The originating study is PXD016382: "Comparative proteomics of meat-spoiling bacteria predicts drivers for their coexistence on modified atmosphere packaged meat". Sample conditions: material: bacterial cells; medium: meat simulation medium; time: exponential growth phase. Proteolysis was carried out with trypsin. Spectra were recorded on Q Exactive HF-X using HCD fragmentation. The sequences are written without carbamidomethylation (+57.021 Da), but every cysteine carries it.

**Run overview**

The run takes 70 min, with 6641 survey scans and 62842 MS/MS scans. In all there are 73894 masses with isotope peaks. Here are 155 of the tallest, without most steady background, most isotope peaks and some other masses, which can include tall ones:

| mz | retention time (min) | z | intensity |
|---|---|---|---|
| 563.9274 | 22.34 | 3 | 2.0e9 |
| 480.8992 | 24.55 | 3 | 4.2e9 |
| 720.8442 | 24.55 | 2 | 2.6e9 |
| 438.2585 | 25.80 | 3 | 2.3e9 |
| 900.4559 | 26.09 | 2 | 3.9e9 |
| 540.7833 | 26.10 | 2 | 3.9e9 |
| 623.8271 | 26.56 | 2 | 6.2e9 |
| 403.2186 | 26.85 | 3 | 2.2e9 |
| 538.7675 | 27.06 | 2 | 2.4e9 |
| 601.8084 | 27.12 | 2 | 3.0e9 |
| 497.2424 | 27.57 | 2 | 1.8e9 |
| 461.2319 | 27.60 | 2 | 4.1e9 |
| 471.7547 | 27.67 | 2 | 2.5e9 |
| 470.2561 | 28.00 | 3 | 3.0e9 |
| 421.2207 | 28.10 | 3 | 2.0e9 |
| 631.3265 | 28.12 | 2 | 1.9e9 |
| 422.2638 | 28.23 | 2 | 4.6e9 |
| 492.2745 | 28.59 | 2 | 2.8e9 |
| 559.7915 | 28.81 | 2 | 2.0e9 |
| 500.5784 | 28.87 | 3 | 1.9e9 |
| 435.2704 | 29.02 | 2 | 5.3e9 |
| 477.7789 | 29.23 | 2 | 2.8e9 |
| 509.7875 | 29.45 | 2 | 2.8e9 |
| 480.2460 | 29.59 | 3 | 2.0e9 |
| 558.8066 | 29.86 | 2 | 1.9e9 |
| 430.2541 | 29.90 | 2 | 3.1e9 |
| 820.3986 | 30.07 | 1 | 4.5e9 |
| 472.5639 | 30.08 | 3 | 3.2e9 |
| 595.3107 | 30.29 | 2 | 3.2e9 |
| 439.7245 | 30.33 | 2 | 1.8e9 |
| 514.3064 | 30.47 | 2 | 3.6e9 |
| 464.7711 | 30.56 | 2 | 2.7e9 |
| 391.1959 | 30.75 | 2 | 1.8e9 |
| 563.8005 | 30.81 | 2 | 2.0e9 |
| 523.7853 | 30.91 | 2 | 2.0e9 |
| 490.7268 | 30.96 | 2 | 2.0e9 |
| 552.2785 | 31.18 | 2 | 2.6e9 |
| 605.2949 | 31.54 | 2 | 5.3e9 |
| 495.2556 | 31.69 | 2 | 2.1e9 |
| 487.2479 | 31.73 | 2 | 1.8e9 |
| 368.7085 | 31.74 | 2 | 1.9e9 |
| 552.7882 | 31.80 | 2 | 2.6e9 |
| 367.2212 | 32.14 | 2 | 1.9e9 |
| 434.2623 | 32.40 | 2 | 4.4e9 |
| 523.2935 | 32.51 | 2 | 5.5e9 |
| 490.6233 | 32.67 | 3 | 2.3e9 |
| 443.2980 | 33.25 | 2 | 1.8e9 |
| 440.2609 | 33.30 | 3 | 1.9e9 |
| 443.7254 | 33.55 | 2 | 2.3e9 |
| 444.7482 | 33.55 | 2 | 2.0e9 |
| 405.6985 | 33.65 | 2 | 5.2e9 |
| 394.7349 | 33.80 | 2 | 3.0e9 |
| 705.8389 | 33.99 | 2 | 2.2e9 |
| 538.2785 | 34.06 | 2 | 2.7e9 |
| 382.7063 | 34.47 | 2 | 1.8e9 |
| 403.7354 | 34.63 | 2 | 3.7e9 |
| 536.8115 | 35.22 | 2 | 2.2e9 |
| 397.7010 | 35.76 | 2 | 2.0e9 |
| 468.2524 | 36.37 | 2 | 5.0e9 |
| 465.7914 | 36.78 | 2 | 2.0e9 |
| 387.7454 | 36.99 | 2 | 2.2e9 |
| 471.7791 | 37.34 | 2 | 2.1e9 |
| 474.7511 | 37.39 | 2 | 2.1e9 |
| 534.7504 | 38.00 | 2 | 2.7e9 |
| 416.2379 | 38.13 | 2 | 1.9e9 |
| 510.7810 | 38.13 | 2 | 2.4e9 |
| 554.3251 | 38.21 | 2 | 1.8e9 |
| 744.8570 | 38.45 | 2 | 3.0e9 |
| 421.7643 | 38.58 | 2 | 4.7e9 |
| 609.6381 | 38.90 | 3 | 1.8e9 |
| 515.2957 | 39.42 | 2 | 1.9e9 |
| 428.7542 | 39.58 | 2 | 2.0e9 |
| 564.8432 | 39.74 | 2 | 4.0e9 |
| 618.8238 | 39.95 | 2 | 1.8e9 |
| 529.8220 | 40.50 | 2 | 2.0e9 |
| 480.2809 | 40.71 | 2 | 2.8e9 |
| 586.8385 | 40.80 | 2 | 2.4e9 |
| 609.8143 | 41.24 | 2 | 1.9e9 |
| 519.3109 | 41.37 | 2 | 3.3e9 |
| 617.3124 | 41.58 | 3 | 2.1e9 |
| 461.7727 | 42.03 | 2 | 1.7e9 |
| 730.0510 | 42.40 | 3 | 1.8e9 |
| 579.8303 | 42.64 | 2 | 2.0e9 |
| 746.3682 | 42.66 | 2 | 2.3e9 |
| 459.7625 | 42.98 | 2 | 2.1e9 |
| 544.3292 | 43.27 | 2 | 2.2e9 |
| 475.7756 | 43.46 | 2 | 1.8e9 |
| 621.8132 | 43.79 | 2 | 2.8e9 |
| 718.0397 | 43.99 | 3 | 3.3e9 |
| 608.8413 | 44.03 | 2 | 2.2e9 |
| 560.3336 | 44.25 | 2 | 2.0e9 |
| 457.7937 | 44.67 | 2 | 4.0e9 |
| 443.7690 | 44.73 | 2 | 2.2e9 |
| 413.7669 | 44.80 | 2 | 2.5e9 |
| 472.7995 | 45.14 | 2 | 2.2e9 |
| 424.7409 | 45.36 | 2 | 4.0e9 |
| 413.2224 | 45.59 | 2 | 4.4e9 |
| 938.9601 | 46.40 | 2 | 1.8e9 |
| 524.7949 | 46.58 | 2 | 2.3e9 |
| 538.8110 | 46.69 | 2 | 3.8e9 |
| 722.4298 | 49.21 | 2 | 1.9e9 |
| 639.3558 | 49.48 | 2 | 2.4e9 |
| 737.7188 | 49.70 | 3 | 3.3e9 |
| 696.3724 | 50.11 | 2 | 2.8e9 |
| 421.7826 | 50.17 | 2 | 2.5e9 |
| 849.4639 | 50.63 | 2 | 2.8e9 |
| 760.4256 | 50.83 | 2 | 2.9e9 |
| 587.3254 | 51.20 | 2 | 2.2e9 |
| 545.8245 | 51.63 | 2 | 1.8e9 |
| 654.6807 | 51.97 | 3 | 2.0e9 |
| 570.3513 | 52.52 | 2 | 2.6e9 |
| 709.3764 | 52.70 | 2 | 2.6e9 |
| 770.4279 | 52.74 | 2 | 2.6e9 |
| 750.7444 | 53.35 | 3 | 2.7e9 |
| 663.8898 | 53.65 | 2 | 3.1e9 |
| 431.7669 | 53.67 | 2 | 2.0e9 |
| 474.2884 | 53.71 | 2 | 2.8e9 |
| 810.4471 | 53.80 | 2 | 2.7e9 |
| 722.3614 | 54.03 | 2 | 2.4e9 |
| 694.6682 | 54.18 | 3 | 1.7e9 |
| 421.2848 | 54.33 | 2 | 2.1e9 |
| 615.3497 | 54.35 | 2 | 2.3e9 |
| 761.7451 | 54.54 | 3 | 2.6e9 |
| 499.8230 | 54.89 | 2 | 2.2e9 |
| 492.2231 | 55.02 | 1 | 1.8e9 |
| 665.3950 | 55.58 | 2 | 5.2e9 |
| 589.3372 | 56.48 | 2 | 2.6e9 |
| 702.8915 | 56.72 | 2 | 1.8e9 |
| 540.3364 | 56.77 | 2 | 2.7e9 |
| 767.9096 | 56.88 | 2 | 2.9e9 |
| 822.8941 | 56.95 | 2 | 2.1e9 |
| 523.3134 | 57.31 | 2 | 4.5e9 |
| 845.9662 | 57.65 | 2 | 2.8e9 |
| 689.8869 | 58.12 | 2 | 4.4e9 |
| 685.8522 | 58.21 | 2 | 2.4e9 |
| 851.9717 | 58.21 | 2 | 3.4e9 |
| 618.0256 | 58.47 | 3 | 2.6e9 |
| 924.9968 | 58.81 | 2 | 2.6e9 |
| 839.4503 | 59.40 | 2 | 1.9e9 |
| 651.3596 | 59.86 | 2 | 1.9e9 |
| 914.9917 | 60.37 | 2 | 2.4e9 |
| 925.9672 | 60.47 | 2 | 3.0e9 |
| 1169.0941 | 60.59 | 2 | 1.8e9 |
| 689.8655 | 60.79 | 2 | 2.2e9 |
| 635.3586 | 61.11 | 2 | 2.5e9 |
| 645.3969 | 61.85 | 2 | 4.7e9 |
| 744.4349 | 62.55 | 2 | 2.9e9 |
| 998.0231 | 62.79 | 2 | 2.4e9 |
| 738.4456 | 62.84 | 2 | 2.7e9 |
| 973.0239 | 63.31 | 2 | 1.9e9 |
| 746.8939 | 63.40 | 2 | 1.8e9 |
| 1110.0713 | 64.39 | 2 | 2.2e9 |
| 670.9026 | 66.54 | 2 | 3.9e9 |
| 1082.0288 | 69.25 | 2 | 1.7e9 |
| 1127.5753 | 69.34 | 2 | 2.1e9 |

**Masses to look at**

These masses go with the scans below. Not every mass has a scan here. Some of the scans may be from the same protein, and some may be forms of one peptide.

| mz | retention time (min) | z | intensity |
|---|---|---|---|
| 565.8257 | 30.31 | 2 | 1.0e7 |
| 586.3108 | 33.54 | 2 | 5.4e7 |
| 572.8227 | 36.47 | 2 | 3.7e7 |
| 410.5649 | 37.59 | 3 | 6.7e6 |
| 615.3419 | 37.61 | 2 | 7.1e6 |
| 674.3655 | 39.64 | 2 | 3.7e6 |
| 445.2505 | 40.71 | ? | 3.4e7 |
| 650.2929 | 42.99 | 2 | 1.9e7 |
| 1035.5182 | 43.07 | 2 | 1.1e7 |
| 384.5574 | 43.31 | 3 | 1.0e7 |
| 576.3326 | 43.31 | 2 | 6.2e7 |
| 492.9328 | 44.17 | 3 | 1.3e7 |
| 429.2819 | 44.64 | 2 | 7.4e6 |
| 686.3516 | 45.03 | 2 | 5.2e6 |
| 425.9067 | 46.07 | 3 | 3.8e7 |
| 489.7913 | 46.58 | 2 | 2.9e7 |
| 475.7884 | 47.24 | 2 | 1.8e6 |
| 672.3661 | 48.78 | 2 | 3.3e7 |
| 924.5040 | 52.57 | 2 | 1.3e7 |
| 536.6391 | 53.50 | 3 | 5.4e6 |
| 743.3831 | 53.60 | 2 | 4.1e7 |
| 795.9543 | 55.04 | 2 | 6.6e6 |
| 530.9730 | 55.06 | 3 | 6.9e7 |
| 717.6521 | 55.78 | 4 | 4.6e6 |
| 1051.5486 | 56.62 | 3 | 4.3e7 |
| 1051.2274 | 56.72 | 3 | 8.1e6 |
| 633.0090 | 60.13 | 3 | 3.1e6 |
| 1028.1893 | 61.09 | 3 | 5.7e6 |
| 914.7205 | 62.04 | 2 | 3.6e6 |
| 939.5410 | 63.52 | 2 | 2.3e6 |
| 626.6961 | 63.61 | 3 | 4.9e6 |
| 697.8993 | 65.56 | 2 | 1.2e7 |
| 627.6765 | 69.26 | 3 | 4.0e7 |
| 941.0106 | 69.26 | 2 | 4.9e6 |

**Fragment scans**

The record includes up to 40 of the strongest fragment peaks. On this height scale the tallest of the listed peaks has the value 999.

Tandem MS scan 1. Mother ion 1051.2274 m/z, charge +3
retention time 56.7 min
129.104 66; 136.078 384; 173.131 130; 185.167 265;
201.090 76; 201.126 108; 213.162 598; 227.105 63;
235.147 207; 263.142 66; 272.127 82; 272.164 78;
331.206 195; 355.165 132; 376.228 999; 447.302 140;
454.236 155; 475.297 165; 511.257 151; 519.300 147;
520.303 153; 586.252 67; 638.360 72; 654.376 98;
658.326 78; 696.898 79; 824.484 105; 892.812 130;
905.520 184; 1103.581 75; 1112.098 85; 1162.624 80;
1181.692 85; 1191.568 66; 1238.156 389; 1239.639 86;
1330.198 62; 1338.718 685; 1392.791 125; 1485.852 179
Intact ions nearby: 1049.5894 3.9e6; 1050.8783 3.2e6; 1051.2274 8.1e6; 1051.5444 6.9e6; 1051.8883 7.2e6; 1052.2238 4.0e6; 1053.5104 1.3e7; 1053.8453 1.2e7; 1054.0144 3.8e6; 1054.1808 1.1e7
Sequence: SIAEAGFPTAGGSDAPVETPNPFLGIHAAVTR selected as M+1 [0.90]
Protein: Amidohydrolase (RAK27_16275, A0AAW9K6H0)
Assignments: {"y25^2": 1238.156, "b5-H2O": 454.236, "b6-H2O": 511.257, "a2": 173.131, "y13": 1392.791, "b2": 201.126, "y8": 824.484, "y6": 654.376, "y11": 1181.692, "internal-AEA": 272.127, "y13^2": 696.898, "b7-H2O": 658.326, "b3": 272.164, "y22^2": 1103.581}

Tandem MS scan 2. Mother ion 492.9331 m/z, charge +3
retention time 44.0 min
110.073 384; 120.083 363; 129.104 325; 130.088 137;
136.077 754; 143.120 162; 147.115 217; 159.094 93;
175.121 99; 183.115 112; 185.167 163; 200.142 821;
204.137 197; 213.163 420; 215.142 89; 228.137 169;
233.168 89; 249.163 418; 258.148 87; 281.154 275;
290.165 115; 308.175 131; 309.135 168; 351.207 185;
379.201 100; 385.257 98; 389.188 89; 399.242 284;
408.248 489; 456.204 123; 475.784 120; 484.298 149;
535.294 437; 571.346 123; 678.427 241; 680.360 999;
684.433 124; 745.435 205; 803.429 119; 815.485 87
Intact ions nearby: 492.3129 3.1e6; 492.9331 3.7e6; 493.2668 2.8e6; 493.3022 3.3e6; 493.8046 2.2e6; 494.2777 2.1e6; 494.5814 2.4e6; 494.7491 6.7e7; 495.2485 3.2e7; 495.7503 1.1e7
Sequence: YIGNHFPIPYQK [0.90]
Protein: non-specific serine/threonine protein kinase (pknB, A0AAW9JYJ3)
Assignments: {"imm Y": 136.077, "y4": 535.294, "a2": 249.163, "imm H": 110.073, "imm F": 120.083, "y1": 147.115, "y6": 745.435, "y1-NH3": 130.088, "y2-NH3": 258.148}

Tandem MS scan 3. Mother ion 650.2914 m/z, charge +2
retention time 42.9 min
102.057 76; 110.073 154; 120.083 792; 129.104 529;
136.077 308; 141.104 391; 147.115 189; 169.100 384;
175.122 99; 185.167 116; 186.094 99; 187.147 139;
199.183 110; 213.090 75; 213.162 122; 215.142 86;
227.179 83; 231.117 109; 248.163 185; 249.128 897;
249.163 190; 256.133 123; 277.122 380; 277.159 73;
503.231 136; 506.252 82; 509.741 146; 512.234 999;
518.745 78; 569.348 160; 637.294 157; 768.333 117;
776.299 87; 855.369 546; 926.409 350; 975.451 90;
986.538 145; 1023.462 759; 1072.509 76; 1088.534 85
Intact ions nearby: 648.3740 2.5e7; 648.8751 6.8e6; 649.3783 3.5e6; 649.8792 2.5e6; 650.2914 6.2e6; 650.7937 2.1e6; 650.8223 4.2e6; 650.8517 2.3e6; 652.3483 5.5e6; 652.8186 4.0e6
Sequence: FEPASMMEETK [0.99]
Protein: non-specific serine/threonine protein kinase (pknB, A0AAW9JYJ3)
Assignments: {"y9^2": 512.234, "a2": 249.128, "imm F": 120.083, "y9": 1023.462, "y7": 855.369, "y1-H2O": 129.104, "internal-PA-CO": 141.104, "internal-PA": 169.100, "b2": 277.122, "y8": 926.409, "y1": 147.115, "y2": 248.163, "y5": 637.294, "y9-H2O^2": 503.231, "internal-PAS": 256.133, "y6": 768.333, "y4": 506.252, "imm E": 102.057}

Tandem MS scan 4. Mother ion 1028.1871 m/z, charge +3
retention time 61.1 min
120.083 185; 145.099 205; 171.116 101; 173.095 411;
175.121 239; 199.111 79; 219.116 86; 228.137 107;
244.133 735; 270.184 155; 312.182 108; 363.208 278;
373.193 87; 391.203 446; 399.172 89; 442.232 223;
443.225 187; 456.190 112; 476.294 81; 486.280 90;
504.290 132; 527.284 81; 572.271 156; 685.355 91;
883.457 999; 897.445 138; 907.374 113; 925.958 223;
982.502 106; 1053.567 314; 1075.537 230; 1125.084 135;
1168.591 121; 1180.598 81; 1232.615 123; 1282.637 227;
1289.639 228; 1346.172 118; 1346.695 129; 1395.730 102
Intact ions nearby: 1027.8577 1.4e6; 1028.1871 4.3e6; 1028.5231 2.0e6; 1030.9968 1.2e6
Sequence: TAAFINSQVGEIGPWDINDGLPTLEMHR selected as M+1 [0.99]
Protein: MupG family TIM beta-alpha barrel fold protein (RAK27_10210, A0AAW9JZI7)
Assignments: {"y7": 883.457, "b3": 244.133, "b4": 391.203, "b2": 173.095, "y9": 1053.567, "a4": 363.208, "y1": 175.121, "y19^2": 1075.537, "y23^2": 1289.639, "y11": 1282.637, "y7^2": 442.232, "y16^2": 925.958, "a2": 145.099, "y3": 443.225, "imm F": 120.083, "y4": 572.271, "y15^2": 897.445, "b5": 504.290, "y22^2": 1232.615, "y10": 1168.591, "y24^2": 1346.172, "y2": 312.182, "internal-IN": 228.137, "y17^2": 982.502, "y12": 1395.730, "internal-IG": 171.116, "y5": 685.355, "b5-H2O": 486.280, "internal-PWD": 399.172, "b4-H2O": 373.193, "internal-AF": 219.116, "y9^2": 527.284, "a5": 476.294, "internal-PT": 199.111}

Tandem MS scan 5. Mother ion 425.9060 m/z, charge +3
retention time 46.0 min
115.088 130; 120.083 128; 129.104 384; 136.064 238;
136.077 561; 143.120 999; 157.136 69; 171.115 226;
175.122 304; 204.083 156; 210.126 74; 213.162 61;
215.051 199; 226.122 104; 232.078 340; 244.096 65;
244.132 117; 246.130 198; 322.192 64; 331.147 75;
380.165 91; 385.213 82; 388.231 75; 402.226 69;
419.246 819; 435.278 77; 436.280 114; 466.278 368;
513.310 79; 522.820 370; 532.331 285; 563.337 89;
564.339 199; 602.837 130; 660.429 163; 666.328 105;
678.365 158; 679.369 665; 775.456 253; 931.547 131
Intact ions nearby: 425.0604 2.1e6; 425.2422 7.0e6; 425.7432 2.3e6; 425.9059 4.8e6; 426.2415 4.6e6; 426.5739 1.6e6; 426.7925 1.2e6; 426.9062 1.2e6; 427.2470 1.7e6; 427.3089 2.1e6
Sequence: ACLGVDKLPFR [0.99]
Protein: Amidohydrolase (RAK27_16275, A0AAW9K6H0)
Assignments: {"internal-LG-CO": 143.120, "y3": 419.246, "y9^2": 522.820, "y8^2": 466.278, "b2": 232.078, "y1": 175.122, "y4": 532.331, "y6": 775.456, "internal-LG": 171.115, "y5": 660.429, "a2": 204.083, "y8": 931.547, "y10^2": 602.837, "imm F": 120.083, "internal-DK": 244.132, "internal-LGVD": 385.213, "y6^2": 388.231, "internal-CLG": 331.147, "y3^2": 210.126, "y10^3": 402.226, "y2": 322.192}

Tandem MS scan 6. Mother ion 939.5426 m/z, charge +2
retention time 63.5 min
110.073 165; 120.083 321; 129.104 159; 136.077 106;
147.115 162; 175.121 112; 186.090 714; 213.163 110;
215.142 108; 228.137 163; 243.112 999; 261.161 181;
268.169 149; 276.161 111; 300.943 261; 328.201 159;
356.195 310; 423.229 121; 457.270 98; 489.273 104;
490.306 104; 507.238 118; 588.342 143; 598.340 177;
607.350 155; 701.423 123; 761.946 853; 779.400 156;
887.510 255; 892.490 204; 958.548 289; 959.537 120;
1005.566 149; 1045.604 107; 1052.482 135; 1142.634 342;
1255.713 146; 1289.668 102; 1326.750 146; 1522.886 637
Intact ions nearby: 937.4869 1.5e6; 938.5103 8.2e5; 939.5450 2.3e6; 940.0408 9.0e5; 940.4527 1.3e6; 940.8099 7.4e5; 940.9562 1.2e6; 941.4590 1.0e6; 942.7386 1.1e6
Sequence: NAGLPVAIHILGDLAFEK [0.99]
Protein: Amidohydrolase (RAK27_16275, A0AAW9K6H0)
Assignments: {"b3": 243.112, "y14^2": 761.946, "b2": 186.090, "y14": 1522.886, "y10": 1142.634, "imm F": 120.083, "b4": 356.195, "y8": 892.490, "imm H": 110.073, "y1": 147.115, "a4": 328.201, "y1-H2O": 129.104, "y7": 779.400, "y5": 607.350, "internal-GLP": 268.169, "y9": 1005.566, "y11": 1255.713, "y12": 1326.750, "y3": 423.229, "y2": 276.161}

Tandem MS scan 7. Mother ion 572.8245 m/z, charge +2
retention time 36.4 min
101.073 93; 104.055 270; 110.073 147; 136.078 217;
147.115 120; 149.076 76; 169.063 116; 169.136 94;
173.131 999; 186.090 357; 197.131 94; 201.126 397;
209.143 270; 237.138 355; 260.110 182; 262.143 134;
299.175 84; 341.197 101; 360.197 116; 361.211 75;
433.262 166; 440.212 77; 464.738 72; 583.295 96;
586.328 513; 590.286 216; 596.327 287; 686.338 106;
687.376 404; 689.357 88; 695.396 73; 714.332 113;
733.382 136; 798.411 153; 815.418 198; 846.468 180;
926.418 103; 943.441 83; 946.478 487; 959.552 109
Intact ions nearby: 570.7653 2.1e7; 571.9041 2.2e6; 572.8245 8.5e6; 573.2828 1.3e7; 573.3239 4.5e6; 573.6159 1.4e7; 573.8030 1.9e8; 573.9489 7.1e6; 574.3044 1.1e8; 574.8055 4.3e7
Sequence: GQIIEQSIEK [0.90]
Protein: non-specific serine/threonine protein kinase (pknB, A0AAW9JYJ3)
Assignments: {"y5-H2O": 586.328, "b2": 186.090, "y7": 846.468, "y6": 733.382, "y1": 147.115, "b2-NH3": 169.063, "y8": 959.552, "imm Q": 101.073, "b3": 299.175}
Probable co-eluting peptide: TTHTAAMVTDVGGVDDK, charge 3, m/z 573.28; its peaks: y2 262.143, b6 583.295, y6 590.286, y7 689.357, b7 714.332

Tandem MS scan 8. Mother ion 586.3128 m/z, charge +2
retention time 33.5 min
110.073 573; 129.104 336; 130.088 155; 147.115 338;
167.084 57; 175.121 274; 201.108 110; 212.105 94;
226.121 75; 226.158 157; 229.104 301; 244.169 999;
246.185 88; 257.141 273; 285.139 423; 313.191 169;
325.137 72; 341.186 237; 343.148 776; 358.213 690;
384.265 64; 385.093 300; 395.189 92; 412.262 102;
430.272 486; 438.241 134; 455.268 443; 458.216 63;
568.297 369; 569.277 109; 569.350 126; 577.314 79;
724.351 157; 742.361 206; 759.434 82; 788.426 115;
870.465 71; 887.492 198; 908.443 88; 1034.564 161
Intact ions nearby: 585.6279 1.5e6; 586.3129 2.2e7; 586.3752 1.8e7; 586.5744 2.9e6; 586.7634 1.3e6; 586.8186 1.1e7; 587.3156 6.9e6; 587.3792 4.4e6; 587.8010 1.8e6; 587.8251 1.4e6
Sequence: HFQETVPSVK [0.90]
Protein: non-specific serine/threonine protein kinase (pknB, A0AAW9JYJ3)
Assignments: {"imm H": 110.073, "y4": 430.272, "b2": 285.139, "y1": 147.115, "y1-H2O": 129.104, "a2": 257.141, "b6": 742.361, "y8": 887.492, "y9": 1034.564, "b6-H2O": 724.351, "y1-NH3": 130.088, "y4-H2O": 412.262, "b3-H2O": 395.189, "y2": 246.185, "b8-H2O": 908.443, "y7": 759.434, "p-H2O^2": 577.314, "y8-NH3": 870.465}

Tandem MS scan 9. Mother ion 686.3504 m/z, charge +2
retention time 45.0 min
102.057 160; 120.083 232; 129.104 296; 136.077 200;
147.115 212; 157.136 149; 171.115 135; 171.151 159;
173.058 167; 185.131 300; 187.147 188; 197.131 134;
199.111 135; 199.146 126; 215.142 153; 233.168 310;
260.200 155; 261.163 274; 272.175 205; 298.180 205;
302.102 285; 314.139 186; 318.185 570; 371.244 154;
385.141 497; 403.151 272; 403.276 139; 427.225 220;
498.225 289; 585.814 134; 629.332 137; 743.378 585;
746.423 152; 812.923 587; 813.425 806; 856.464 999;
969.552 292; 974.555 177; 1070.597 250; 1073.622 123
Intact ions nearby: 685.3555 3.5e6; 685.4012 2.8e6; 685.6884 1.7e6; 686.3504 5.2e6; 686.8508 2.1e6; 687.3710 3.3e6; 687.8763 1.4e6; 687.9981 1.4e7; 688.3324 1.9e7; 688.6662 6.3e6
Sequence: DGETIINEEVRP [0.99]
Protein: non-specific serine/threonine protein kinase (pknB, A0AAW9JYJ3)
Assignments: {"y7": 856.464, "y6": 743.378, "b4-H2O": 385.141, "y8": 969.552, "b5-H2O": 498.225, "b3": 302.102, "b4": 403.151, "y9": 1070.597, "y2": 272.175, "b2": 173.058, "imm E": 102.057, "y3": 371.244, "y5": 629.332}

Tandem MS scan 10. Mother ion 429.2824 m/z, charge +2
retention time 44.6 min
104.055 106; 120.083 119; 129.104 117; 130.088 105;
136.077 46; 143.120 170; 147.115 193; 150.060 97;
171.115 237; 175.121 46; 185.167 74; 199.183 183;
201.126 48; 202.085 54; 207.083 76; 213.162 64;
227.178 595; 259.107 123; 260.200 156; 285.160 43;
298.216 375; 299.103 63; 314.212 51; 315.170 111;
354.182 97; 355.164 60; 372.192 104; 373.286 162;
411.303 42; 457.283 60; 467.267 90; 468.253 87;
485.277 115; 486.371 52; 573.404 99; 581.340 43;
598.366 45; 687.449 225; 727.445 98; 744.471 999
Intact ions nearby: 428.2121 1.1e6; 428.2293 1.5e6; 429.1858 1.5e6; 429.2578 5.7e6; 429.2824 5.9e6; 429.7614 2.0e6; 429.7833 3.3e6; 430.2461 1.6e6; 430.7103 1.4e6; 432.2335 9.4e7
Sequence: (ac)-KNSILIK [0.45]; or (ac)-KNISLIK [0.15]; or NEKLLLK [0.10]
Assignments, assuming the first: {"b1": 171.115, "y6": 687.449, "y1": 147.115, "a1": 143.120, "y3": 373.286, "y2": 260.200, "y1-H2O": 129.104, "b4": 485.277, "internal-NSI": 315.170, "y1-NH3": 130.088, "b3": 372.192, "y5": 573.404, "b3-H2O": 354.182, "b4-H2O": 467.267, "b4-NH3": 468.253, "b3-NH3": 355.164, "a4": 457.283, "y4": 486.371, "internal-SIL": 314.212, "b5": 598.366, "b2": 285.160, "b5-NH3": 581.340}

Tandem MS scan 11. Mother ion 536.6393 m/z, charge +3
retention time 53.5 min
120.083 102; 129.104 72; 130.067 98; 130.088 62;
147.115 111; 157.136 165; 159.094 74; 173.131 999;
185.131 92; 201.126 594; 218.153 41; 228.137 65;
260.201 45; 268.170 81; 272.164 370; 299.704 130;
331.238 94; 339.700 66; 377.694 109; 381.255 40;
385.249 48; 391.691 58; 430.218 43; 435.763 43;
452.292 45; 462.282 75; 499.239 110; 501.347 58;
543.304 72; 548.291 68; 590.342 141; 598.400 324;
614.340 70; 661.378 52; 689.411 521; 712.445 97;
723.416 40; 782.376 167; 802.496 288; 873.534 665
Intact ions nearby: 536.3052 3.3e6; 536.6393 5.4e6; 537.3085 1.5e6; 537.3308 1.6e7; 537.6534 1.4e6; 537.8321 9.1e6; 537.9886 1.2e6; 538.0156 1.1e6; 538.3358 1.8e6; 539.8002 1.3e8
Sequence: M(ox)IHTPWLNPGLLAK selected as M+1 [0.95]
Protein: Amidohydrolase (RAK27_16275, A0AAW9K6H0)
Assignments: {"y2-NH3": 201.126, "y6": 598.400, "b6": 782.376, "y6^2": 299.704, "y1": 147.115, "b4": 499.239, "y7": 712.445, "y3": 331.238, "internal-PGL": 268.170, "imm W": 159.094, "y1-H2O": 129.104, "y1-NH3": 130.088, "b6^2": 391.691, "y5": 501.347, "internal-PGLLA": 452.292, "y2": 218.153, "internal-PGLL": 381.255}

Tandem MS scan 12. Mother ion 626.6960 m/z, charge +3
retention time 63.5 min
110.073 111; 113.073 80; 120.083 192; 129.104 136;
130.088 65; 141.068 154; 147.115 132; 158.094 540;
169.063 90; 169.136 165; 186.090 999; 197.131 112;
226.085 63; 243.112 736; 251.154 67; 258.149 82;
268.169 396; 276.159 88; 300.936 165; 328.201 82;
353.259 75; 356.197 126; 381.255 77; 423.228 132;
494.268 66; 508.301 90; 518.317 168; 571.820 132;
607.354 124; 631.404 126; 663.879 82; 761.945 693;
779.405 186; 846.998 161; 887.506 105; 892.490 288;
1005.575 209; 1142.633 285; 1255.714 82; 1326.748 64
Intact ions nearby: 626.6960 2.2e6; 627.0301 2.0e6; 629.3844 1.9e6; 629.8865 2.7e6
The same neutral mass as scan 6, in a different charge state and at about the same time. Recurring here: that scan's y5, y7, y8, y9, y10, y11, y12 and y14^2.
Sequence: NAGLPVAIHILGDLAFEK [0.99]
Protein: Amidohydrolase (RAK27_16275, A0AAW9K6H0)
Assignments: {"b2": 186.090, "b3": 243.112, "y14^2": 761.945, "a2": 158.094, "internal-GLP": 268.169, "y8": 892.490, "y10": 1142.633, "y9": 1005.575, "imm F": 120.083, "y7": 779.405, "internal-PVAIH": 518.317, "internal-PV-CO": 169.136, "y16^2": 846.998, "y1-H2O": 129.104, "y1": 147.115, "y3": 423.228, "y10^2": 571.820, "internal-PVAIHI": 631.404, "b4": 356.197, "y5": 607.354, "internal-PV": 197.131, "imm H": 110.073, "b2-NH3": 169.063, "y2": 276.159, "a4": 328.201, "y12^2": 663.879, "y11": 1255.714, "y2-H2O": 258.149, "internal-LPVA": 381.255, "internal-IH": 251.154, "y4": 494.268, "y1-NH3": 130.088, "y12": 1326.748, "b3-NH3": 226.085}

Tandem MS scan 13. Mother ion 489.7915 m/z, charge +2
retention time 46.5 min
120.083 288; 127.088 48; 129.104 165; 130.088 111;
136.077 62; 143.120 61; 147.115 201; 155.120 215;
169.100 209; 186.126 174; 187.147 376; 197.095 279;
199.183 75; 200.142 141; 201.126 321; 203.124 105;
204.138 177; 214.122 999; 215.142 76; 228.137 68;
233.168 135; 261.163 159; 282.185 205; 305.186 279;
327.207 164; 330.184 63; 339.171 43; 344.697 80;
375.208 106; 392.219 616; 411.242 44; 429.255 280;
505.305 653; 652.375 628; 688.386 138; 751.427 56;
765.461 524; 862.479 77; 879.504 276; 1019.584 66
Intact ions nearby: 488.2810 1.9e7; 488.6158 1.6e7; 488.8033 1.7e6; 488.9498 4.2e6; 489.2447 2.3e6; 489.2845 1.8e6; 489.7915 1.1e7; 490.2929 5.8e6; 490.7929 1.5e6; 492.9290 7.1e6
Sequence: VNLFISTGK [0.99]
Protein: non-specific serine/threonine protein kinase (pknB, A0AAW9JYJ3)
Assignments: {"b2": 214.122, "y5": 505.305, "y6": 652.375, "y4": 392.219, "y7": 765.461, "internal-IS": 201.126, "imm F": 120.083, "b2-NH3": 197.095, "y3": 305.186, "y8": 879.504, "y1": 147.115, "y2": 204.138, "a2": 186.126, "y1-H2O": 129.104, "b3": 327.207, "internal-LF": 261.163, "internal-NL-CO": 200.142, "internal-LF-CO": 233.168, "y1-NH3": 130.088, "internal-NLF": 375.208, "y8-NH3": 862.479, "internal-NL": 228.137}

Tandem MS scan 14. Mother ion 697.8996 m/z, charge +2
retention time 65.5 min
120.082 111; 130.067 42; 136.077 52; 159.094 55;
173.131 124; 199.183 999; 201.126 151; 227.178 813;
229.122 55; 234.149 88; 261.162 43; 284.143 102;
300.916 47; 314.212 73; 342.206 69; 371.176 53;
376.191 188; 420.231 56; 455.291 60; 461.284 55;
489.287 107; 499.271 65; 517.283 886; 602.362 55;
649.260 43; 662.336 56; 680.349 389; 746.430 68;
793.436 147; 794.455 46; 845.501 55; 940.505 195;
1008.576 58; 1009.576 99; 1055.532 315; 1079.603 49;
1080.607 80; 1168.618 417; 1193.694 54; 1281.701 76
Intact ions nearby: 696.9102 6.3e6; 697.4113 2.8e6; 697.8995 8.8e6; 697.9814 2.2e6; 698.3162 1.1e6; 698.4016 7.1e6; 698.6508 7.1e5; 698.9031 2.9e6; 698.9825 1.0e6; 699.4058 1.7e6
Sequence: ILLDFIYPWSK [0.99]
Protein: MupG family TIM beta-alpha barrel fold protein (RAK27_10210, A0AAW9JZI7)
Assignments: {"a2": 199.183, "y4": 517.283, "b2": 227.178, "y9": 1168.618, "y5": 680.349, "y8": 1055.532, "y7": 940.505, "internal-LDF": 376.191, "internal-LD-CO": 201.126, "y6": 793.436, "imm F": 120.082, "internal-PW": 284.143, "y2": 234.149, "y10": 1281.701, "internal-LLD": 342.206, "y4-H2O": 499.271, "b4": 455.291, "y5-H2O": 662.336, "y3": 420.231, "imm W": 159.094, "internal-LD": 229.122, "b5": 602.362, "internal-PWS": 371.176, "imm Y": 136.077, "internal-FI": 261.162}

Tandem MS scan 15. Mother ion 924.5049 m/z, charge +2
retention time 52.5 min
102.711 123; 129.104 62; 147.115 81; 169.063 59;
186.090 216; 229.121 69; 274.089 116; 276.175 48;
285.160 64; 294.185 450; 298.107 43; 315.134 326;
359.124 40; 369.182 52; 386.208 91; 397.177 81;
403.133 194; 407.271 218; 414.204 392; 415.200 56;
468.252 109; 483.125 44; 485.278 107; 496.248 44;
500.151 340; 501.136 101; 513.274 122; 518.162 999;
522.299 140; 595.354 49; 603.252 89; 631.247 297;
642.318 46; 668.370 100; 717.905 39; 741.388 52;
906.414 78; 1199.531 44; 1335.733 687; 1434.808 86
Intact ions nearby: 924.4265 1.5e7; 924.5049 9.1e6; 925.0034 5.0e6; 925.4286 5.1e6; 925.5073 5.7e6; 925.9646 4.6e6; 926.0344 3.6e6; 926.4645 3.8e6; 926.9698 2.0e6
Sequence: GQEVVPSETQVVFTISK [0.90]
Protein: non-specific serine/threonine protein kinase (pknB, A0AAW9JYJ3)
Assignments: {"y12": 1335.733, "b4": 414.204, "b3": 315.134, "b2": 186.090, "b5": 513.274, "a5": 485.278, "y12^2": 668.370, "a4": 386.208, "y13": 1434.808, "y1": 147.115, "b4-NH3": 397.177, "y1-H2O": 129.104, "b2-NH3": 169.063, "y5": 595.354, "internal-PSETQV": 642.318, "b5-NH3": 496.248, "b3-NH3": 298.107, "y13^2": 717.905}

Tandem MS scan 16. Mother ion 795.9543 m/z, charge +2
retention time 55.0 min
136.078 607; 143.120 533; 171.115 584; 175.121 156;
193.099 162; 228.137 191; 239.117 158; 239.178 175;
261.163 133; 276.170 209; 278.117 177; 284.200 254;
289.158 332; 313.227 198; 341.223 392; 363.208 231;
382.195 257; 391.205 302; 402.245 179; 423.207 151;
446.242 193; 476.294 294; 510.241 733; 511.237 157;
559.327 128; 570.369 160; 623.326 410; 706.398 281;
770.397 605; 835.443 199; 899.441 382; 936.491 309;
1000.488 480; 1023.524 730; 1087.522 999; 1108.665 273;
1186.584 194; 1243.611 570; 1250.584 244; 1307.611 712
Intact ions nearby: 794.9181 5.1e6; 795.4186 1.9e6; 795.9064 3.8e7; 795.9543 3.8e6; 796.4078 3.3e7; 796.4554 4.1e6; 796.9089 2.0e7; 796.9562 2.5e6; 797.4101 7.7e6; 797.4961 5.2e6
Sequence: MIHTPWLNPGLLAK [0.60]
Protein: Amidohydrolase (RAK27_16275, A0AAW9K6H0), if the peptide is right
Assignments: {"b11-NH3": 1243.611, "y10": 1108.665, "b3": 382.195}

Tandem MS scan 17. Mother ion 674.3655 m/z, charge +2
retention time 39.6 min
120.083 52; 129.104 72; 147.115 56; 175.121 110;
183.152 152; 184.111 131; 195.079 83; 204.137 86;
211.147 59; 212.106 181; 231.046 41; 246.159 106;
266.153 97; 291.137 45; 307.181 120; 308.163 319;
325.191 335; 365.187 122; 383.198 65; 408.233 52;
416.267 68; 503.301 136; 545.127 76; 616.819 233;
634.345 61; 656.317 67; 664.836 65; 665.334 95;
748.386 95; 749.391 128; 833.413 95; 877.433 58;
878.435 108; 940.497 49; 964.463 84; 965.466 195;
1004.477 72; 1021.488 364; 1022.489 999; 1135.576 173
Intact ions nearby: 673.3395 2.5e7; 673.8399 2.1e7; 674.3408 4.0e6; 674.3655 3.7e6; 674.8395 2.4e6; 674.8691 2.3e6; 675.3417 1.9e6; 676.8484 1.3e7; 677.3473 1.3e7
Sequence: RGDIVIGNDGFGK [0.90]
Protein: MupG family TIM beta-alpha barrel fold protein (RAK27_10210, A0AAW9JZI7)
Assignments: {"y2": 204.137, "y1": 147.115, "imm F": 120.083, "b9": 940.497}

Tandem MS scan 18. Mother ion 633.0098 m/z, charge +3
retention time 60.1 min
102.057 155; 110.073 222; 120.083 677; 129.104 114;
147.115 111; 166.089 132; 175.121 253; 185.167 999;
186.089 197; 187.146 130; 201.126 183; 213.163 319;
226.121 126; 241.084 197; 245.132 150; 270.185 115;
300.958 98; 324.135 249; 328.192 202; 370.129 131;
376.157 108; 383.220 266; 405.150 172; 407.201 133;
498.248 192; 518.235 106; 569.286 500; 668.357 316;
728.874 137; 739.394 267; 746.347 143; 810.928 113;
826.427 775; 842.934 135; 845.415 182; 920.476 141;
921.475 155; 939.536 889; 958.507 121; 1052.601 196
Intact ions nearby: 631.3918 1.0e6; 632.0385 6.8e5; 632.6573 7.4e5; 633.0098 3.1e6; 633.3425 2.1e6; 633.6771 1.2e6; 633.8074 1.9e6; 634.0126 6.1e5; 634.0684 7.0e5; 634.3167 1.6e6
Sequence: VIDIM(ox)EQILSAVADAHR [0.99]
Protein: non-specific serine/threonine protein kinase (pknB, A0AAW9JYJ3)
Assignments: {"a2": 185.167, "y8": 826.427, "y5": 569.286, "b2": 213.163, "y6": 668.357, "y7": 739.394, "y3": 383.220, "y1": 175.121, "internal-DAH": 324.135, "imm H": 110.073, "b3": 328.192, "y10": 1052.601, "y4": 498.248, "internal-LS": 201.126, "b7": 845.415, "internal-M(ox)EQ": 405.150, "imm E": 102.057, "y13^2": 728.874, "y15^2": 842.934, "b8": 958.507, "y15-CH4SO^2": 810.928, "internal-DIM(ox)": 376.157, "internal-IM(ox)EQ": 518.235}

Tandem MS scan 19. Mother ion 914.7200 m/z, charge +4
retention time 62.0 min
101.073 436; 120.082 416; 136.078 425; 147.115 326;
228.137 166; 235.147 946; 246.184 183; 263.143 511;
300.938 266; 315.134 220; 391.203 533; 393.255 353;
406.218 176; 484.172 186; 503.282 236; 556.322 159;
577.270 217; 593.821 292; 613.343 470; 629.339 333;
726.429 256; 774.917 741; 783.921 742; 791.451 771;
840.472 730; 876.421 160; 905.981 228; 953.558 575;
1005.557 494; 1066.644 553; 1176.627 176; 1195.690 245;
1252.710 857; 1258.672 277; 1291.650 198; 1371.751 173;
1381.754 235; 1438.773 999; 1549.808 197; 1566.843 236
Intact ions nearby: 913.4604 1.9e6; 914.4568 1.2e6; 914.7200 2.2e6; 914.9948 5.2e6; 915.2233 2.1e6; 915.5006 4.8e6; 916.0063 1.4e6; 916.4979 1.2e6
Sequence: SHLLIHN(deam)GELAAFNQSNQQFLDGNPFIELGAMK selected as M+1 [0.60]
Protein: Amidohydrolase (RAK27_16275, A0AAW9K6H0), if the peptide is right
Assignments: {"y9": 1005.557, "imm Q": 101.073, "imm F": 120.082, "b12^2": 629.339, "y1": 147.115, "b11^2": 593.821, "y9^2": 503.282, "y12": 1291.650, "y4": 406.218, "y11": 1176.627}

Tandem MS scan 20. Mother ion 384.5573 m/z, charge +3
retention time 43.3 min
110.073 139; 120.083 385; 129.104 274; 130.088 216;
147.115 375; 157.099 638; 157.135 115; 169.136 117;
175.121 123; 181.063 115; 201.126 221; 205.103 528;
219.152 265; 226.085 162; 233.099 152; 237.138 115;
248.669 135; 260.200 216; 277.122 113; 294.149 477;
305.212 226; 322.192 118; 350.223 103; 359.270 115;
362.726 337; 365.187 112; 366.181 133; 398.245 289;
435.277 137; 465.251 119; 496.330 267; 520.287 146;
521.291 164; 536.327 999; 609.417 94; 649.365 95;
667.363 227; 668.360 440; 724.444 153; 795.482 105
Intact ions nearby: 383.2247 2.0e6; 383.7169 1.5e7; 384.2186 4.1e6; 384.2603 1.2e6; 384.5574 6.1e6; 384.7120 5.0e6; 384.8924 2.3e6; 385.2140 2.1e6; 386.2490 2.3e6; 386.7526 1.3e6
Sequence: ENLADIHVLK [0.99]
Protein: Amidohydrolase (RAK27_16275, A0AAW9K6H0)
Assignments: {"y1": 147.115, "y6^2": 362.726, "y7^2": 398.245, "y1-H2O": 129.104, "y4": 496.330, "y5^2": 305.212, "y2": 260.200, "y1-NH3": 130.088, "b2-H2O": 226.085, "y6": 724.444, "imm H": 110.073, "y4^2": 248.669, "internal-DIH": 366.181, "internal-DIHV": 465.251, "y3": 359.270, "y7": 795.482, "internal-IHV": 350.223, "y5": 609.417}

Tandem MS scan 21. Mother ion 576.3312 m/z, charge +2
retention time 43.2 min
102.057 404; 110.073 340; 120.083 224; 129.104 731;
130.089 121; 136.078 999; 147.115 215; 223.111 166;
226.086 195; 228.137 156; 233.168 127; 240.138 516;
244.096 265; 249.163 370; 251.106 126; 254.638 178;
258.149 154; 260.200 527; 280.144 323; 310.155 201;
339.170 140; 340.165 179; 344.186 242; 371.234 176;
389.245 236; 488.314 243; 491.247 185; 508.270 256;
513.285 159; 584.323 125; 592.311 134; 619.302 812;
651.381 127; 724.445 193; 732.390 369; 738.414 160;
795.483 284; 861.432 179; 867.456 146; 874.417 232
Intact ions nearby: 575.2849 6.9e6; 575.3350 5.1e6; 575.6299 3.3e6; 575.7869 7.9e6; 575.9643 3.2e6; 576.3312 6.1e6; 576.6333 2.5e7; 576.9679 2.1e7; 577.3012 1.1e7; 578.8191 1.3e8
The same neutral mass as scan 20, at another charge and at about the same time. Recurring here: that scan's y1, y2, y6 and y7.
Sequence: ENLADIHVLK [0.99]
Protein: Amidohydrolase (RAK27_16275, A0AAW9K6H0)
Assignments: {"y1-H2O": 129.104, "y2": 260.200, "a1": 102.057, "imm H": 110.073, "y7": 795.483, "b2": 244.096, "y1": 147.115, "b2-H2O": 226.086, "y6": 724.445, "b3-H2O": 339.170, "y1-NH3": 130.089}
Probable co-eluting peptide: AAHPNQLEESYVEKI, charge 3, m/z 576.63; its peaks: b3 280.144, y3 389.245, y4 488.314, b6 619.302, y5 651.381, b7 732.390, y6 738.414, b8 861.432, y7 867.456

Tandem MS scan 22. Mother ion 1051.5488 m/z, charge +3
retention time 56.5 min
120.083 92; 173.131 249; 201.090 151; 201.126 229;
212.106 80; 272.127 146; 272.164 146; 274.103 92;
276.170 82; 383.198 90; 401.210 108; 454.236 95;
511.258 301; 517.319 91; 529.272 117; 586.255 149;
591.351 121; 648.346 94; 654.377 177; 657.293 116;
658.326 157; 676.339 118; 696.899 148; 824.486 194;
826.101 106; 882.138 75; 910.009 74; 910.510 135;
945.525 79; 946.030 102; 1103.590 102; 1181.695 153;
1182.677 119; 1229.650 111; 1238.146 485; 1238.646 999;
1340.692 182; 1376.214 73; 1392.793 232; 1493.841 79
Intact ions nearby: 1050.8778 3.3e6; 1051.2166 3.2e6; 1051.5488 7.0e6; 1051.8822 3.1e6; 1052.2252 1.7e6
Sequence: SIAEAGFPTAGGSDAPVETPNPFLGIHAAVTR selected as M+2 [0.90]
Protein: Amidohydrolase (RAK27_16275, A0AAW9K6H0)
Assignments: {"y25^2 iso1": 1238.646, "y25^2": 1238.146, "b6-H2O": 511.258, "a2": 173.131, "y13": 1392.793, "b2": 201.126, "y8": 824.486, "y6": 654.377, "b7-H2O": 658.326, "y11": 1181.695, "internal-AE": 201.090, "y13^2": 696.899, "internal-AEA": 272.127, "b3": 272.164, "y17^2 iso1": 910.510, "y11^2": 591.351, "b7": 676.339, "b6": 529.272, "b4": 401.210, "y22^2": 1103.590, "y18^2 iso1": 946.030, "b5-H2O": 454.236, "a7": 648.346, "imm F": 120.083, "y5": 517.319, "b4-H2O": 383.198, "y2": 276.170, "internal-PN": 212.106, "y14": 1493.841, "y18^2": 945.525, "y17^2": 910.009}

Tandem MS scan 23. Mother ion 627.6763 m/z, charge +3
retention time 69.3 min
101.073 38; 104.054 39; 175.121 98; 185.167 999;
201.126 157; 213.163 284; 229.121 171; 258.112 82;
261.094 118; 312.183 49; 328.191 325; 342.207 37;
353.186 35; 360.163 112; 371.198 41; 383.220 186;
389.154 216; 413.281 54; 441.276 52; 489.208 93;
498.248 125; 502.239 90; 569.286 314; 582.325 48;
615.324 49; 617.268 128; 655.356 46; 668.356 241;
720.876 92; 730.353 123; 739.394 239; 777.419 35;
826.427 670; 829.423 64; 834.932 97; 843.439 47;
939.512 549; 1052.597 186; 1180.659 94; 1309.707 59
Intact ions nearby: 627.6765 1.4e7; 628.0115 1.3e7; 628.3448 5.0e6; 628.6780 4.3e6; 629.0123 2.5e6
Relative to scan 18, this peptide measures about 16.00 Da lighter. The peaks in common include scan 18's y1, y3, y4, y5, y6, y7, y8 and y10. Shifted by that mass, divided by the ion's charge: scan 18's b7 to 829.423, y13^2 to 720.876, y15^2 to 834.932.
Sequence: VIDIMEQILSAVADAHR [0.99]
Protein: non-specific serine/threonine protein kinase (pknB, A0AAW9JYJ3)
Assignments: {"a2": 185.167, "y8": 826.427, "y9": 939.512, "b3": 328.191, "y5": 569.286, "b2": 213.163, "y6": 668.356, "y7": 739.394, "internal-MEQ": 389.154, "y10": 1052.597, "y3": 383.220, "internal-ID": 229.121, "internal-LS": 201.126, "y4": 498.248, "internal-ME": 261.094, "internal-DIM": 360.163, "y1": 175.121, "y15^2": 834.932, "y11": 1180.659, "internal-DIME": 489.208, "y13^2": 720.876, "internal-IMEQ": 502.239, "internal-EQ": 258.112, "b7": 829.423, "y12": 1309.707, "a4": 413.281, "b4": 441.276, "y2": 312.183, "y11-NH3^2": 582.325, "y12^2": 655.356, "internal-EQI": 371.198, "imm M": 104.054, "imm Q": 101.073, "internal-IDI": 342.207, "internal-EQI-H2O": 353.186, "y14^2": 777.419}

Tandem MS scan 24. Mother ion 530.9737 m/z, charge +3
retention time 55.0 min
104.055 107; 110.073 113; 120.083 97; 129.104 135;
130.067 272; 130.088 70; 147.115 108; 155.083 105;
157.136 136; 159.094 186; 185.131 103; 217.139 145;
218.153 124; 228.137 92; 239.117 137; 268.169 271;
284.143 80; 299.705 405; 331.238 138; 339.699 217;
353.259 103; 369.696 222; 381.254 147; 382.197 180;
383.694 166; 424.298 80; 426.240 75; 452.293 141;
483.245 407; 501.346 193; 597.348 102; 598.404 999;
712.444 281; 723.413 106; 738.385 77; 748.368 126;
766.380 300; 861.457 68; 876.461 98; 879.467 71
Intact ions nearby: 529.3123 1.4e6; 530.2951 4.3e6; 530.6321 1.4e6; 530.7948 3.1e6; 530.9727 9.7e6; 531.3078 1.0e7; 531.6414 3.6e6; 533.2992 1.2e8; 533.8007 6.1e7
Sequence: MIHTPWLNPGLLAK [0.99]
Protein: Amidohydrolase (RAK27_16275, A0AAW9K6H0)
Assignments: {"y6": 598.404, "b4": 483.245, "y6^2": 299.705, "b6": 766.380, "y7": 712.444, "internal-PGL": 268.169, "y5": 501.346, "imm W": 159.094, "b3": 382.197, "b6^2": 383.694, "internal-PGLL": 381.254, "a2": 217.139, "internal-PGLLA": 452.293, "y3": 331.238, "internal-HT": 239.117, "internal-LA-CO": 157.136, "y1-H2O": 129.104, "b6-H2O": 748.368, "y2": 218.153, "imm H": 110.073, "y1": 147.115, "imm M": 104.055, "internal-PG": 155.083, "internal-LA": 185.131, "internal-LN": 228.137, "internal-PW": 284.143, "a6": 738.385, "b7": 879.467, "y1-NH3": 130.088, "b7-H2O": 861.457}

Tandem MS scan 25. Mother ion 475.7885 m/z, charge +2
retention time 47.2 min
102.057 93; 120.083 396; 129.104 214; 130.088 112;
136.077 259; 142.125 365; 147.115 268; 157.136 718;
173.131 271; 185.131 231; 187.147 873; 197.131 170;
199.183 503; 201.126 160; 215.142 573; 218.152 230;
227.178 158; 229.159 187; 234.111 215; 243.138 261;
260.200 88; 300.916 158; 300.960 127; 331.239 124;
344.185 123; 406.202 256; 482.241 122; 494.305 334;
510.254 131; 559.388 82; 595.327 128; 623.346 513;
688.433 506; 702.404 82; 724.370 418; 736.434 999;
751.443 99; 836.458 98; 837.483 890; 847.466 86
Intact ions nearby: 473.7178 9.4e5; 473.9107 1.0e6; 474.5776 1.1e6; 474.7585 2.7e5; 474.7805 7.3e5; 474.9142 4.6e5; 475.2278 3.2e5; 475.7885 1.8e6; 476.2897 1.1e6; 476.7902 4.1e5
Sequence: ITLEYLAK [0.99]
Protein: non-specific serine/threonine protein kinase (pknB, A0AAW9JYJ3)
Assignments: {"y6": 736.434, "y7": 837.483, "a2": 187.147, "internal-LA-CO": 157.136, "b2": 215.142, "y5": 623.346, "y4": 494.305, "y1": 147.115, "internal-LE": 243.138, "imm Y": 136.077, "internal-LEY": 406.202, "internal-LA": 185.131, "y2": 218.152, "y1-H2O": 129.104, "b2-H2O": 197.131, "y2-NH3": 201.126, "y3": 331.239, "internal-TLE": 344.185, "y1-NH3": 130.088, "imm E": 102.057}

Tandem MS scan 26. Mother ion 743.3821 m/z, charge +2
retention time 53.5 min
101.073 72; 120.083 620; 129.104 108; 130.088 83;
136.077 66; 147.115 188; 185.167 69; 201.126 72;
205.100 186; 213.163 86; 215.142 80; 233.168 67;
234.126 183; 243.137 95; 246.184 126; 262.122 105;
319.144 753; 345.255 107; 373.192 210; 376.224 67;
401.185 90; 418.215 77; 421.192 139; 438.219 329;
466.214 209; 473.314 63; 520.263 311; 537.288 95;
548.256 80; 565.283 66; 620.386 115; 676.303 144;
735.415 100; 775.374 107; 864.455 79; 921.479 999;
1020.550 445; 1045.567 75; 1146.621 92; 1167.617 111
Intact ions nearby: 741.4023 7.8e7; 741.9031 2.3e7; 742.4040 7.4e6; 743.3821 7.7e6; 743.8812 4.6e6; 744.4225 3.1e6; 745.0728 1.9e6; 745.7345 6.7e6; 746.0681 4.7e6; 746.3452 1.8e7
Sequence: FGNFVGEDFQVVK [0.99]
Protein: non-specific serine/threonine protein kinase (pknB, A0AAW9JYJ3)
Assignments: {"y8": 921.479, "b3": 319.144, "imm F": 120.083, "y9": 1020.550, "a4": 438.219, "b4": 466.214, "y1": 147.115, "b2": 205.100, "internal-NF-CO": 234.126, "y2": 246.184, "y5": 620.386, "y10": 1167.617, "y1-H2O": 129.104, "y3": 345.255, "internal-NF": 262.122, "y6": 735.415, "a5": 537.288, "y1-NH3": 130.088, "b5-NH3": 548.256, "y7": 864.455, "internal-GNFV": 418.215, "imm Q": 101.073, "b5": 565.283, "y4": 473.314}

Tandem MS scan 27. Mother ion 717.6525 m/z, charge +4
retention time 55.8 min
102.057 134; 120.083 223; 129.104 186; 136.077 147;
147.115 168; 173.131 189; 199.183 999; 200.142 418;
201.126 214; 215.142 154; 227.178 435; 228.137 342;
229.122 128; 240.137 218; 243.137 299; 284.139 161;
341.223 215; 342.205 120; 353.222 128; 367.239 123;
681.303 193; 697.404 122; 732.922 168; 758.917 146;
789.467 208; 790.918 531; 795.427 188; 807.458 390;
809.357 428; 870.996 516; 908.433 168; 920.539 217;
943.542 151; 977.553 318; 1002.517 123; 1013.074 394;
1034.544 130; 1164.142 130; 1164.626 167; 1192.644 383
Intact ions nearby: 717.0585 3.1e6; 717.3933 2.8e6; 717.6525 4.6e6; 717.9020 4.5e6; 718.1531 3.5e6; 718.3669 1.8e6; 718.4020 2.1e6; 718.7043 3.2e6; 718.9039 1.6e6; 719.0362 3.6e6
Sequence: IIGTVGGGGMANVYLAHDLILDRDVAVK [0.90]
Protein: non-specific serine/threonine protein kinase (pknB, A0AAW9JYJ3)
Assignments: {"a2": 199.183, "y15^2": 870.996, "b2": 227.178, "y18^2": 1013.074, "y23^2": 1192.644, "y17^2": 977.553, "y16^2": 920.539, "internal-TV": 201.126, "y14^2": 789.467, "internal-TV-CO": 173.131, "y23^3": 795.427, "y1-H2O": 129.104, "y1": 147.115, "y13^2": 732.922, "imm Y": 136.077, "internal-DL": 229.122, "b4-H2O": 367.239, "y12^2": 697.404, "internal-DLI": 342.205}

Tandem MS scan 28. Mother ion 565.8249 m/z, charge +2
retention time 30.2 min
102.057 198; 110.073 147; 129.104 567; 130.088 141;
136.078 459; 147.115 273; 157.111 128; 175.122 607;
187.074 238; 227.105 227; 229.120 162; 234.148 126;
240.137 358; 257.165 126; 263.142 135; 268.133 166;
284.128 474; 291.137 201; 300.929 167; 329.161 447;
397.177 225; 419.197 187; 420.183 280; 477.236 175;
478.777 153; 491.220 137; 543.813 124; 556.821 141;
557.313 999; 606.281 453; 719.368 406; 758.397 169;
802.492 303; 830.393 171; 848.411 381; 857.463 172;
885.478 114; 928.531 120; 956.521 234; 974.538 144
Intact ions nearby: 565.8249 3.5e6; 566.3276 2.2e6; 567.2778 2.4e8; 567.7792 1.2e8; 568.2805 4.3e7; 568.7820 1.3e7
Sequence: RGDITSQVVR [0.90]
Protein: MupG family TIM beta-alpha barrel fold protein (RAK27_10210, A0AAW9JZI7)
Assignments: {"p-NH3^2": 557.313, "y1": 175.122, "b3": 329.161, "y7": 802.492, "b9": 956.521, "b8": 857.463, "b7": 758.397, "b9^2": 478.777, "y9": 974.538, "p-H2O^2": 556.821, "b5-H2O^2": 263.142, "y1-H2O": 157.111, "y2-NH3": 257.165, "a9": 928.531}

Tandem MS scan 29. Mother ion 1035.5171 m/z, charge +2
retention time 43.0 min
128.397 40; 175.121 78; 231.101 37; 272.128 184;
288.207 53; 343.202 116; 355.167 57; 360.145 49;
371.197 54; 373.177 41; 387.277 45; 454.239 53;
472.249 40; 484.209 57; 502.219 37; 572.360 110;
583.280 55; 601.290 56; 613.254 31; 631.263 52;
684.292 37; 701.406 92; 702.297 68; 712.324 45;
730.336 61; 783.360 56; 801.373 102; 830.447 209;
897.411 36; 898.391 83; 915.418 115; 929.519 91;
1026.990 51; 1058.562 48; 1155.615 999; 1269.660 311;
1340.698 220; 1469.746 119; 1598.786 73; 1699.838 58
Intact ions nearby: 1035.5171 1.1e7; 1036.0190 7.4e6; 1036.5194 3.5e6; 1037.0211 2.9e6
Sequence: VGDVTEEANPEVEEGQVIR [0.99]
Protein: non-specific serine/threonine protein kinase (pknB, A0AAW9JYJ3)
Assignments: {"y10": 1155.615, "y11": 1269.660, "y12": 1340.698, "y7": 830.447, "b3": 272.128, "y13": 1469.746, "a4": 343.202, "b9": 915.418, "y5": 572.360, "b8": 801.373, "y6": 701.406, "y8": 929.519, "b9-NH3": 898.391, "y1": 175.121, "y14": 1598.786, "b7": 730.336, "y15": 1699.838, "b6": 601.290, "b8-H2O": 783.360, "b6-H2O": 583.280, "b4": 371.197, "y2": 288.207, "b5-H2O": 454.239, "internal-TEE": 360.145, "y9": 1058.562, "b7-H2O": 712.324, "y3": 387.277, "internal-GDVT": 373.177, "b5": 472.249, "internal-TE": 231.101, "b9-H2O": 897.411}

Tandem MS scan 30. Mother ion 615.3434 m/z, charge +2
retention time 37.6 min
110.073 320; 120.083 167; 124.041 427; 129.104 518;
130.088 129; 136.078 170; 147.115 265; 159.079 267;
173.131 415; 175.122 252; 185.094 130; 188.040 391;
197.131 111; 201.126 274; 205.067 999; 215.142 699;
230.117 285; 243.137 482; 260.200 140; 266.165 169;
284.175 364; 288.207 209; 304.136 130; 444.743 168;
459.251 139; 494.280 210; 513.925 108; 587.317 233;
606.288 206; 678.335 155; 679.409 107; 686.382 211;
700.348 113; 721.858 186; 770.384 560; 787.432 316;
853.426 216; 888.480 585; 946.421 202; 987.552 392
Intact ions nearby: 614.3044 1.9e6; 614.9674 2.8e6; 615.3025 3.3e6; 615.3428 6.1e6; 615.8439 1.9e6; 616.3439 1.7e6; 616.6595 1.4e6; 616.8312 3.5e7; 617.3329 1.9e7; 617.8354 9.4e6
Sequence: EIVTTVQHFR [0.99]
Protein: MupG family TIM beta-alpha barrel fold protein (RAK27_10210, A0AAW9JZI7)
Assignments: {"a2": 215.142, "y7": 888.480, "b2": 243.137, "y8": 987.552, "imm H": 110.073, "y6": 787.432, "y1": 175.122, "y4": 587.317, "y5": 686.382, "y8^2": 494.280, "y7^2": 444.743, "imm F": 120.083, "y3": 459.251}

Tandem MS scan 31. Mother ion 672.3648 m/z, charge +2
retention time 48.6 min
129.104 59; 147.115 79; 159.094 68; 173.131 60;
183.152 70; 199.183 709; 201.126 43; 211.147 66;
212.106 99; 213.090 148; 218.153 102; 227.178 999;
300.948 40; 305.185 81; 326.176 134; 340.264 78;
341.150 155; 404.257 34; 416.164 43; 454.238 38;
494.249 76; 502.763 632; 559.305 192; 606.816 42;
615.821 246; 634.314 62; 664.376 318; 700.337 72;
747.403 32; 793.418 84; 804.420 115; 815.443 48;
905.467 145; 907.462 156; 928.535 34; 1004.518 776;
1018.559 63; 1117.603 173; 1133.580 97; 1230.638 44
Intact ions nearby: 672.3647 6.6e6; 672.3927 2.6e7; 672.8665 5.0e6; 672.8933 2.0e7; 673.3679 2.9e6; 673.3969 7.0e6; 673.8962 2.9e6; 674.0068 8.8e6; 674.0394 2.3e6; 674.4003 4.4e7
Sequence: IPDLTGLSEAEAK [0.99]
Protein: non-specific serine/threonine protein kinase (pknB, A0AAW9JYJ3)
Assignments: {"y12^2": 615.821, "y9": 905.467, "b3": 326.176, "y8": 804.420, "y2": 218.153, "y11": 1133.580, "y1": 147.115, "a2": 183.152, "b2": 211.147, "y10": 1018.559, "y6": 634.314, "y1-H2O": 129.104, "y12": 1230.638, "y2-NH3": 201.126, "y12-H2O^2": 606.816, "y7": 747.403}
Probable co-eluting peptide: LILPNEPYVSAK, charge 2, m/z 672.39; its peaks: b2 227.178, y3 305.185, b3 340.264, y4 404.257, y6 664.376, y7 793.418, y8 907.462, y9 1004.518, y10 1117.603

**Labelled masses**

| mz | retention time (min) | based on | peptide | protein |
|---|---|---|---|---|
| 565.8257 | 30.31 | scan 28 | RGDITSQVVR | MupG family TIM beta-alpha barrel fold protein (A0AAW9JZI7) |
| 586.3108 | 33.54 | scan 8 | HFQETVPSVK | pknB |
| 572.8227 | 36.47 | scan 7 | GQIIEQSIEK | pknB |
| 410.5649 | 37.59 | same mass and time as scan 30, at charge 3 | EIVTTVQHFR | MupG family TIM beta-alpha barrel fold protein (A0AAW9JZI7) |
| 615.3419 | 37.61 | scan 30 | EIVTTVQHFR | MupG family TIM beta-alpha barrel fold protein (A0AAW9JZI7) |
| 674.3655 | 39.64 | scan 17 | RGDIVIGNDGFGK | MupG family TIM beta-alpha barrel fold protein (A0AAW9JZI7) |
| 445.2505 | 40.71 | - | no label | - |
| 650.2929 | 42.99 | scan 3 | FEPASMMEETK | pknB |
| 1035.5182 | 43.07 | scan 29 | VGDVTEEANPEVEEGQVIR | pknB |
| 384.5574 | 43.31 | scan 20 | ENLADIHVLK | Amidohydrolase (A0AAW9K6H0) |
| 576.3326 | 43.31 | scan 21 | ENLADIHVLK | Amidohydrolase (A0AAW9K6H0) |
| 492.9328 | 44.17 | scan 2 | YIGNHFPIPYQK | pknB |
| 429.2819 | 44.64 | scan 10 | (ac)-KNSILIK (only a guess) | - |
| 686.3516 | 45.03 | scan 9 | DGETIINEEVRP | pknB |
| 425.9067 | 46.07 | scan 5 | ACLGVDKLPFR | Amidohydrolase (A0AAW9K6H0) |
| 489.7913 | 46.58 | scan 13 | VNLFISTGK | pknB |
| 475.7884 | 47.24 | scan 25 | ITLEYLAK | pknB |
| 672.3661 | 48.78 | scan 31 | IPDLTGLSEAEAK | pknB |
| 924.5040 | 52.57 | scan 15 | GQEVVPSETQVVFTISK | pknB |
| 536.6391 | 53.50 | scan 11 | M(ox)IHTPWLNPGLLAK selected as M+1 | Amidohydrolase (A0AAW9K6H0) |
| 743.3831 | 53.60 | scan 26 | FGNFVGEDFQVVK | pknB |
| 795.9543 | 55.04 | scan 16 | MIHTPWLNPGLLAK (uncertain) | Amidohydrolase (A0AAW9K6H0), if the peptide is right |
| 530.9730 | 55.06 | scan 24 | MIHTPWLNPGLLAK | Amidohydrolase (A0AAW9K6H0) |
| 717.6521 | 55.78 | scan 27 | IIGTVGGGGMANVYLAHDLILDRDVAVK | pknB |
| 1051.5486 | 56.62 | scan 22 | SIAEAGFPTAGGSDAPVETPNPFLGIHAAVTR selected as M+2 | Amidohydrolase (A0AAW9K6H0) |
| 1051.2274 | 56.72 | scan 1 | SIAEAGFPTAGGSDAPVETPNPFLGIHAAVTR selected as M+1 | Amidohydrolase (A0AAW9K6H0) |
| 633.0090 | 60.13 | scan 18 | VIDIM(ox)EQILSAVADAHR | pknB |
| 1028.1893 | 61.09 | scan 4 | TAAFINSQVGEIGPWDINDGLPTLEMHR selected as M+1 | MupG family TIM beta-alpha barrel fold protein (A0AAW9JZI7) |
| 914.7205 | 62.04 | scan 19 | SHLLIHN(deam)GELAAFNQSNQQFLDGNPFIELGAMK selected as M+1 (uncertain) | Amidohydrolase (A0AAW9K6H0), if the peptide is right |
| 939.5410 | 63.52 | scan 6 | NAGLPVAIHILGDLAFEK | Amidohydrolase (A0AAW9K6H0) |
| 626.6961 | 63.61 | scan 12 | NAGLPVAIHILGDLAFEK | Amidohydrolase (A0AAW9K6H0) |
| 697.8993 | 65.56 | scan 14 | ILLDFIYPWSK | MupG family TIM beta-alpha barrel fold protein (A0AAW9JZI7) |
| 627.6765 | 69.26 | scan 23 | VIDIMEQILSAVADAHR | pknB |
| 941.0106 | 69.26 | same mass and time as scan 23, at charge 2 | VIDIMEQILSAVADAHR | pknB |

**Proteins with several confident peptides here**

- Scans 1, 5, 6, 11, 12, 20, 21, 22 and 24: 5 peptides of Amidohydrolase (RAK27_16275, A0AAW9K6H0). These scans cover residues 241-251, 328-345, 363-376, 415-446 and 510-519 of its 529 residues. Scans 16 and 19 may belong here too.
- Scans 2, 3, 7, 8, 9, 13, 15, 18, 23, 25, 26, 27, 29 and 31: 13 peptides of non-specific serine/threonine protein kinase (pknB, A0AAW9JYJ3). These scans cover residues 13-40, 99-127, 222-231, 281-291, 361-373, 383-401, 416-424, 429-441, 465-491, 572-579 and 663-674 of its 674 residues.
- Scans 4, 14, 17, 28 and 30: 5 peptides of MupG family TIM beta-alpha barrel fold protein (RAK27_10210, A0AAW9JZI7). These scans cover residues 176-203, 262-281, 305-317 and 346-356 of its 362 residues.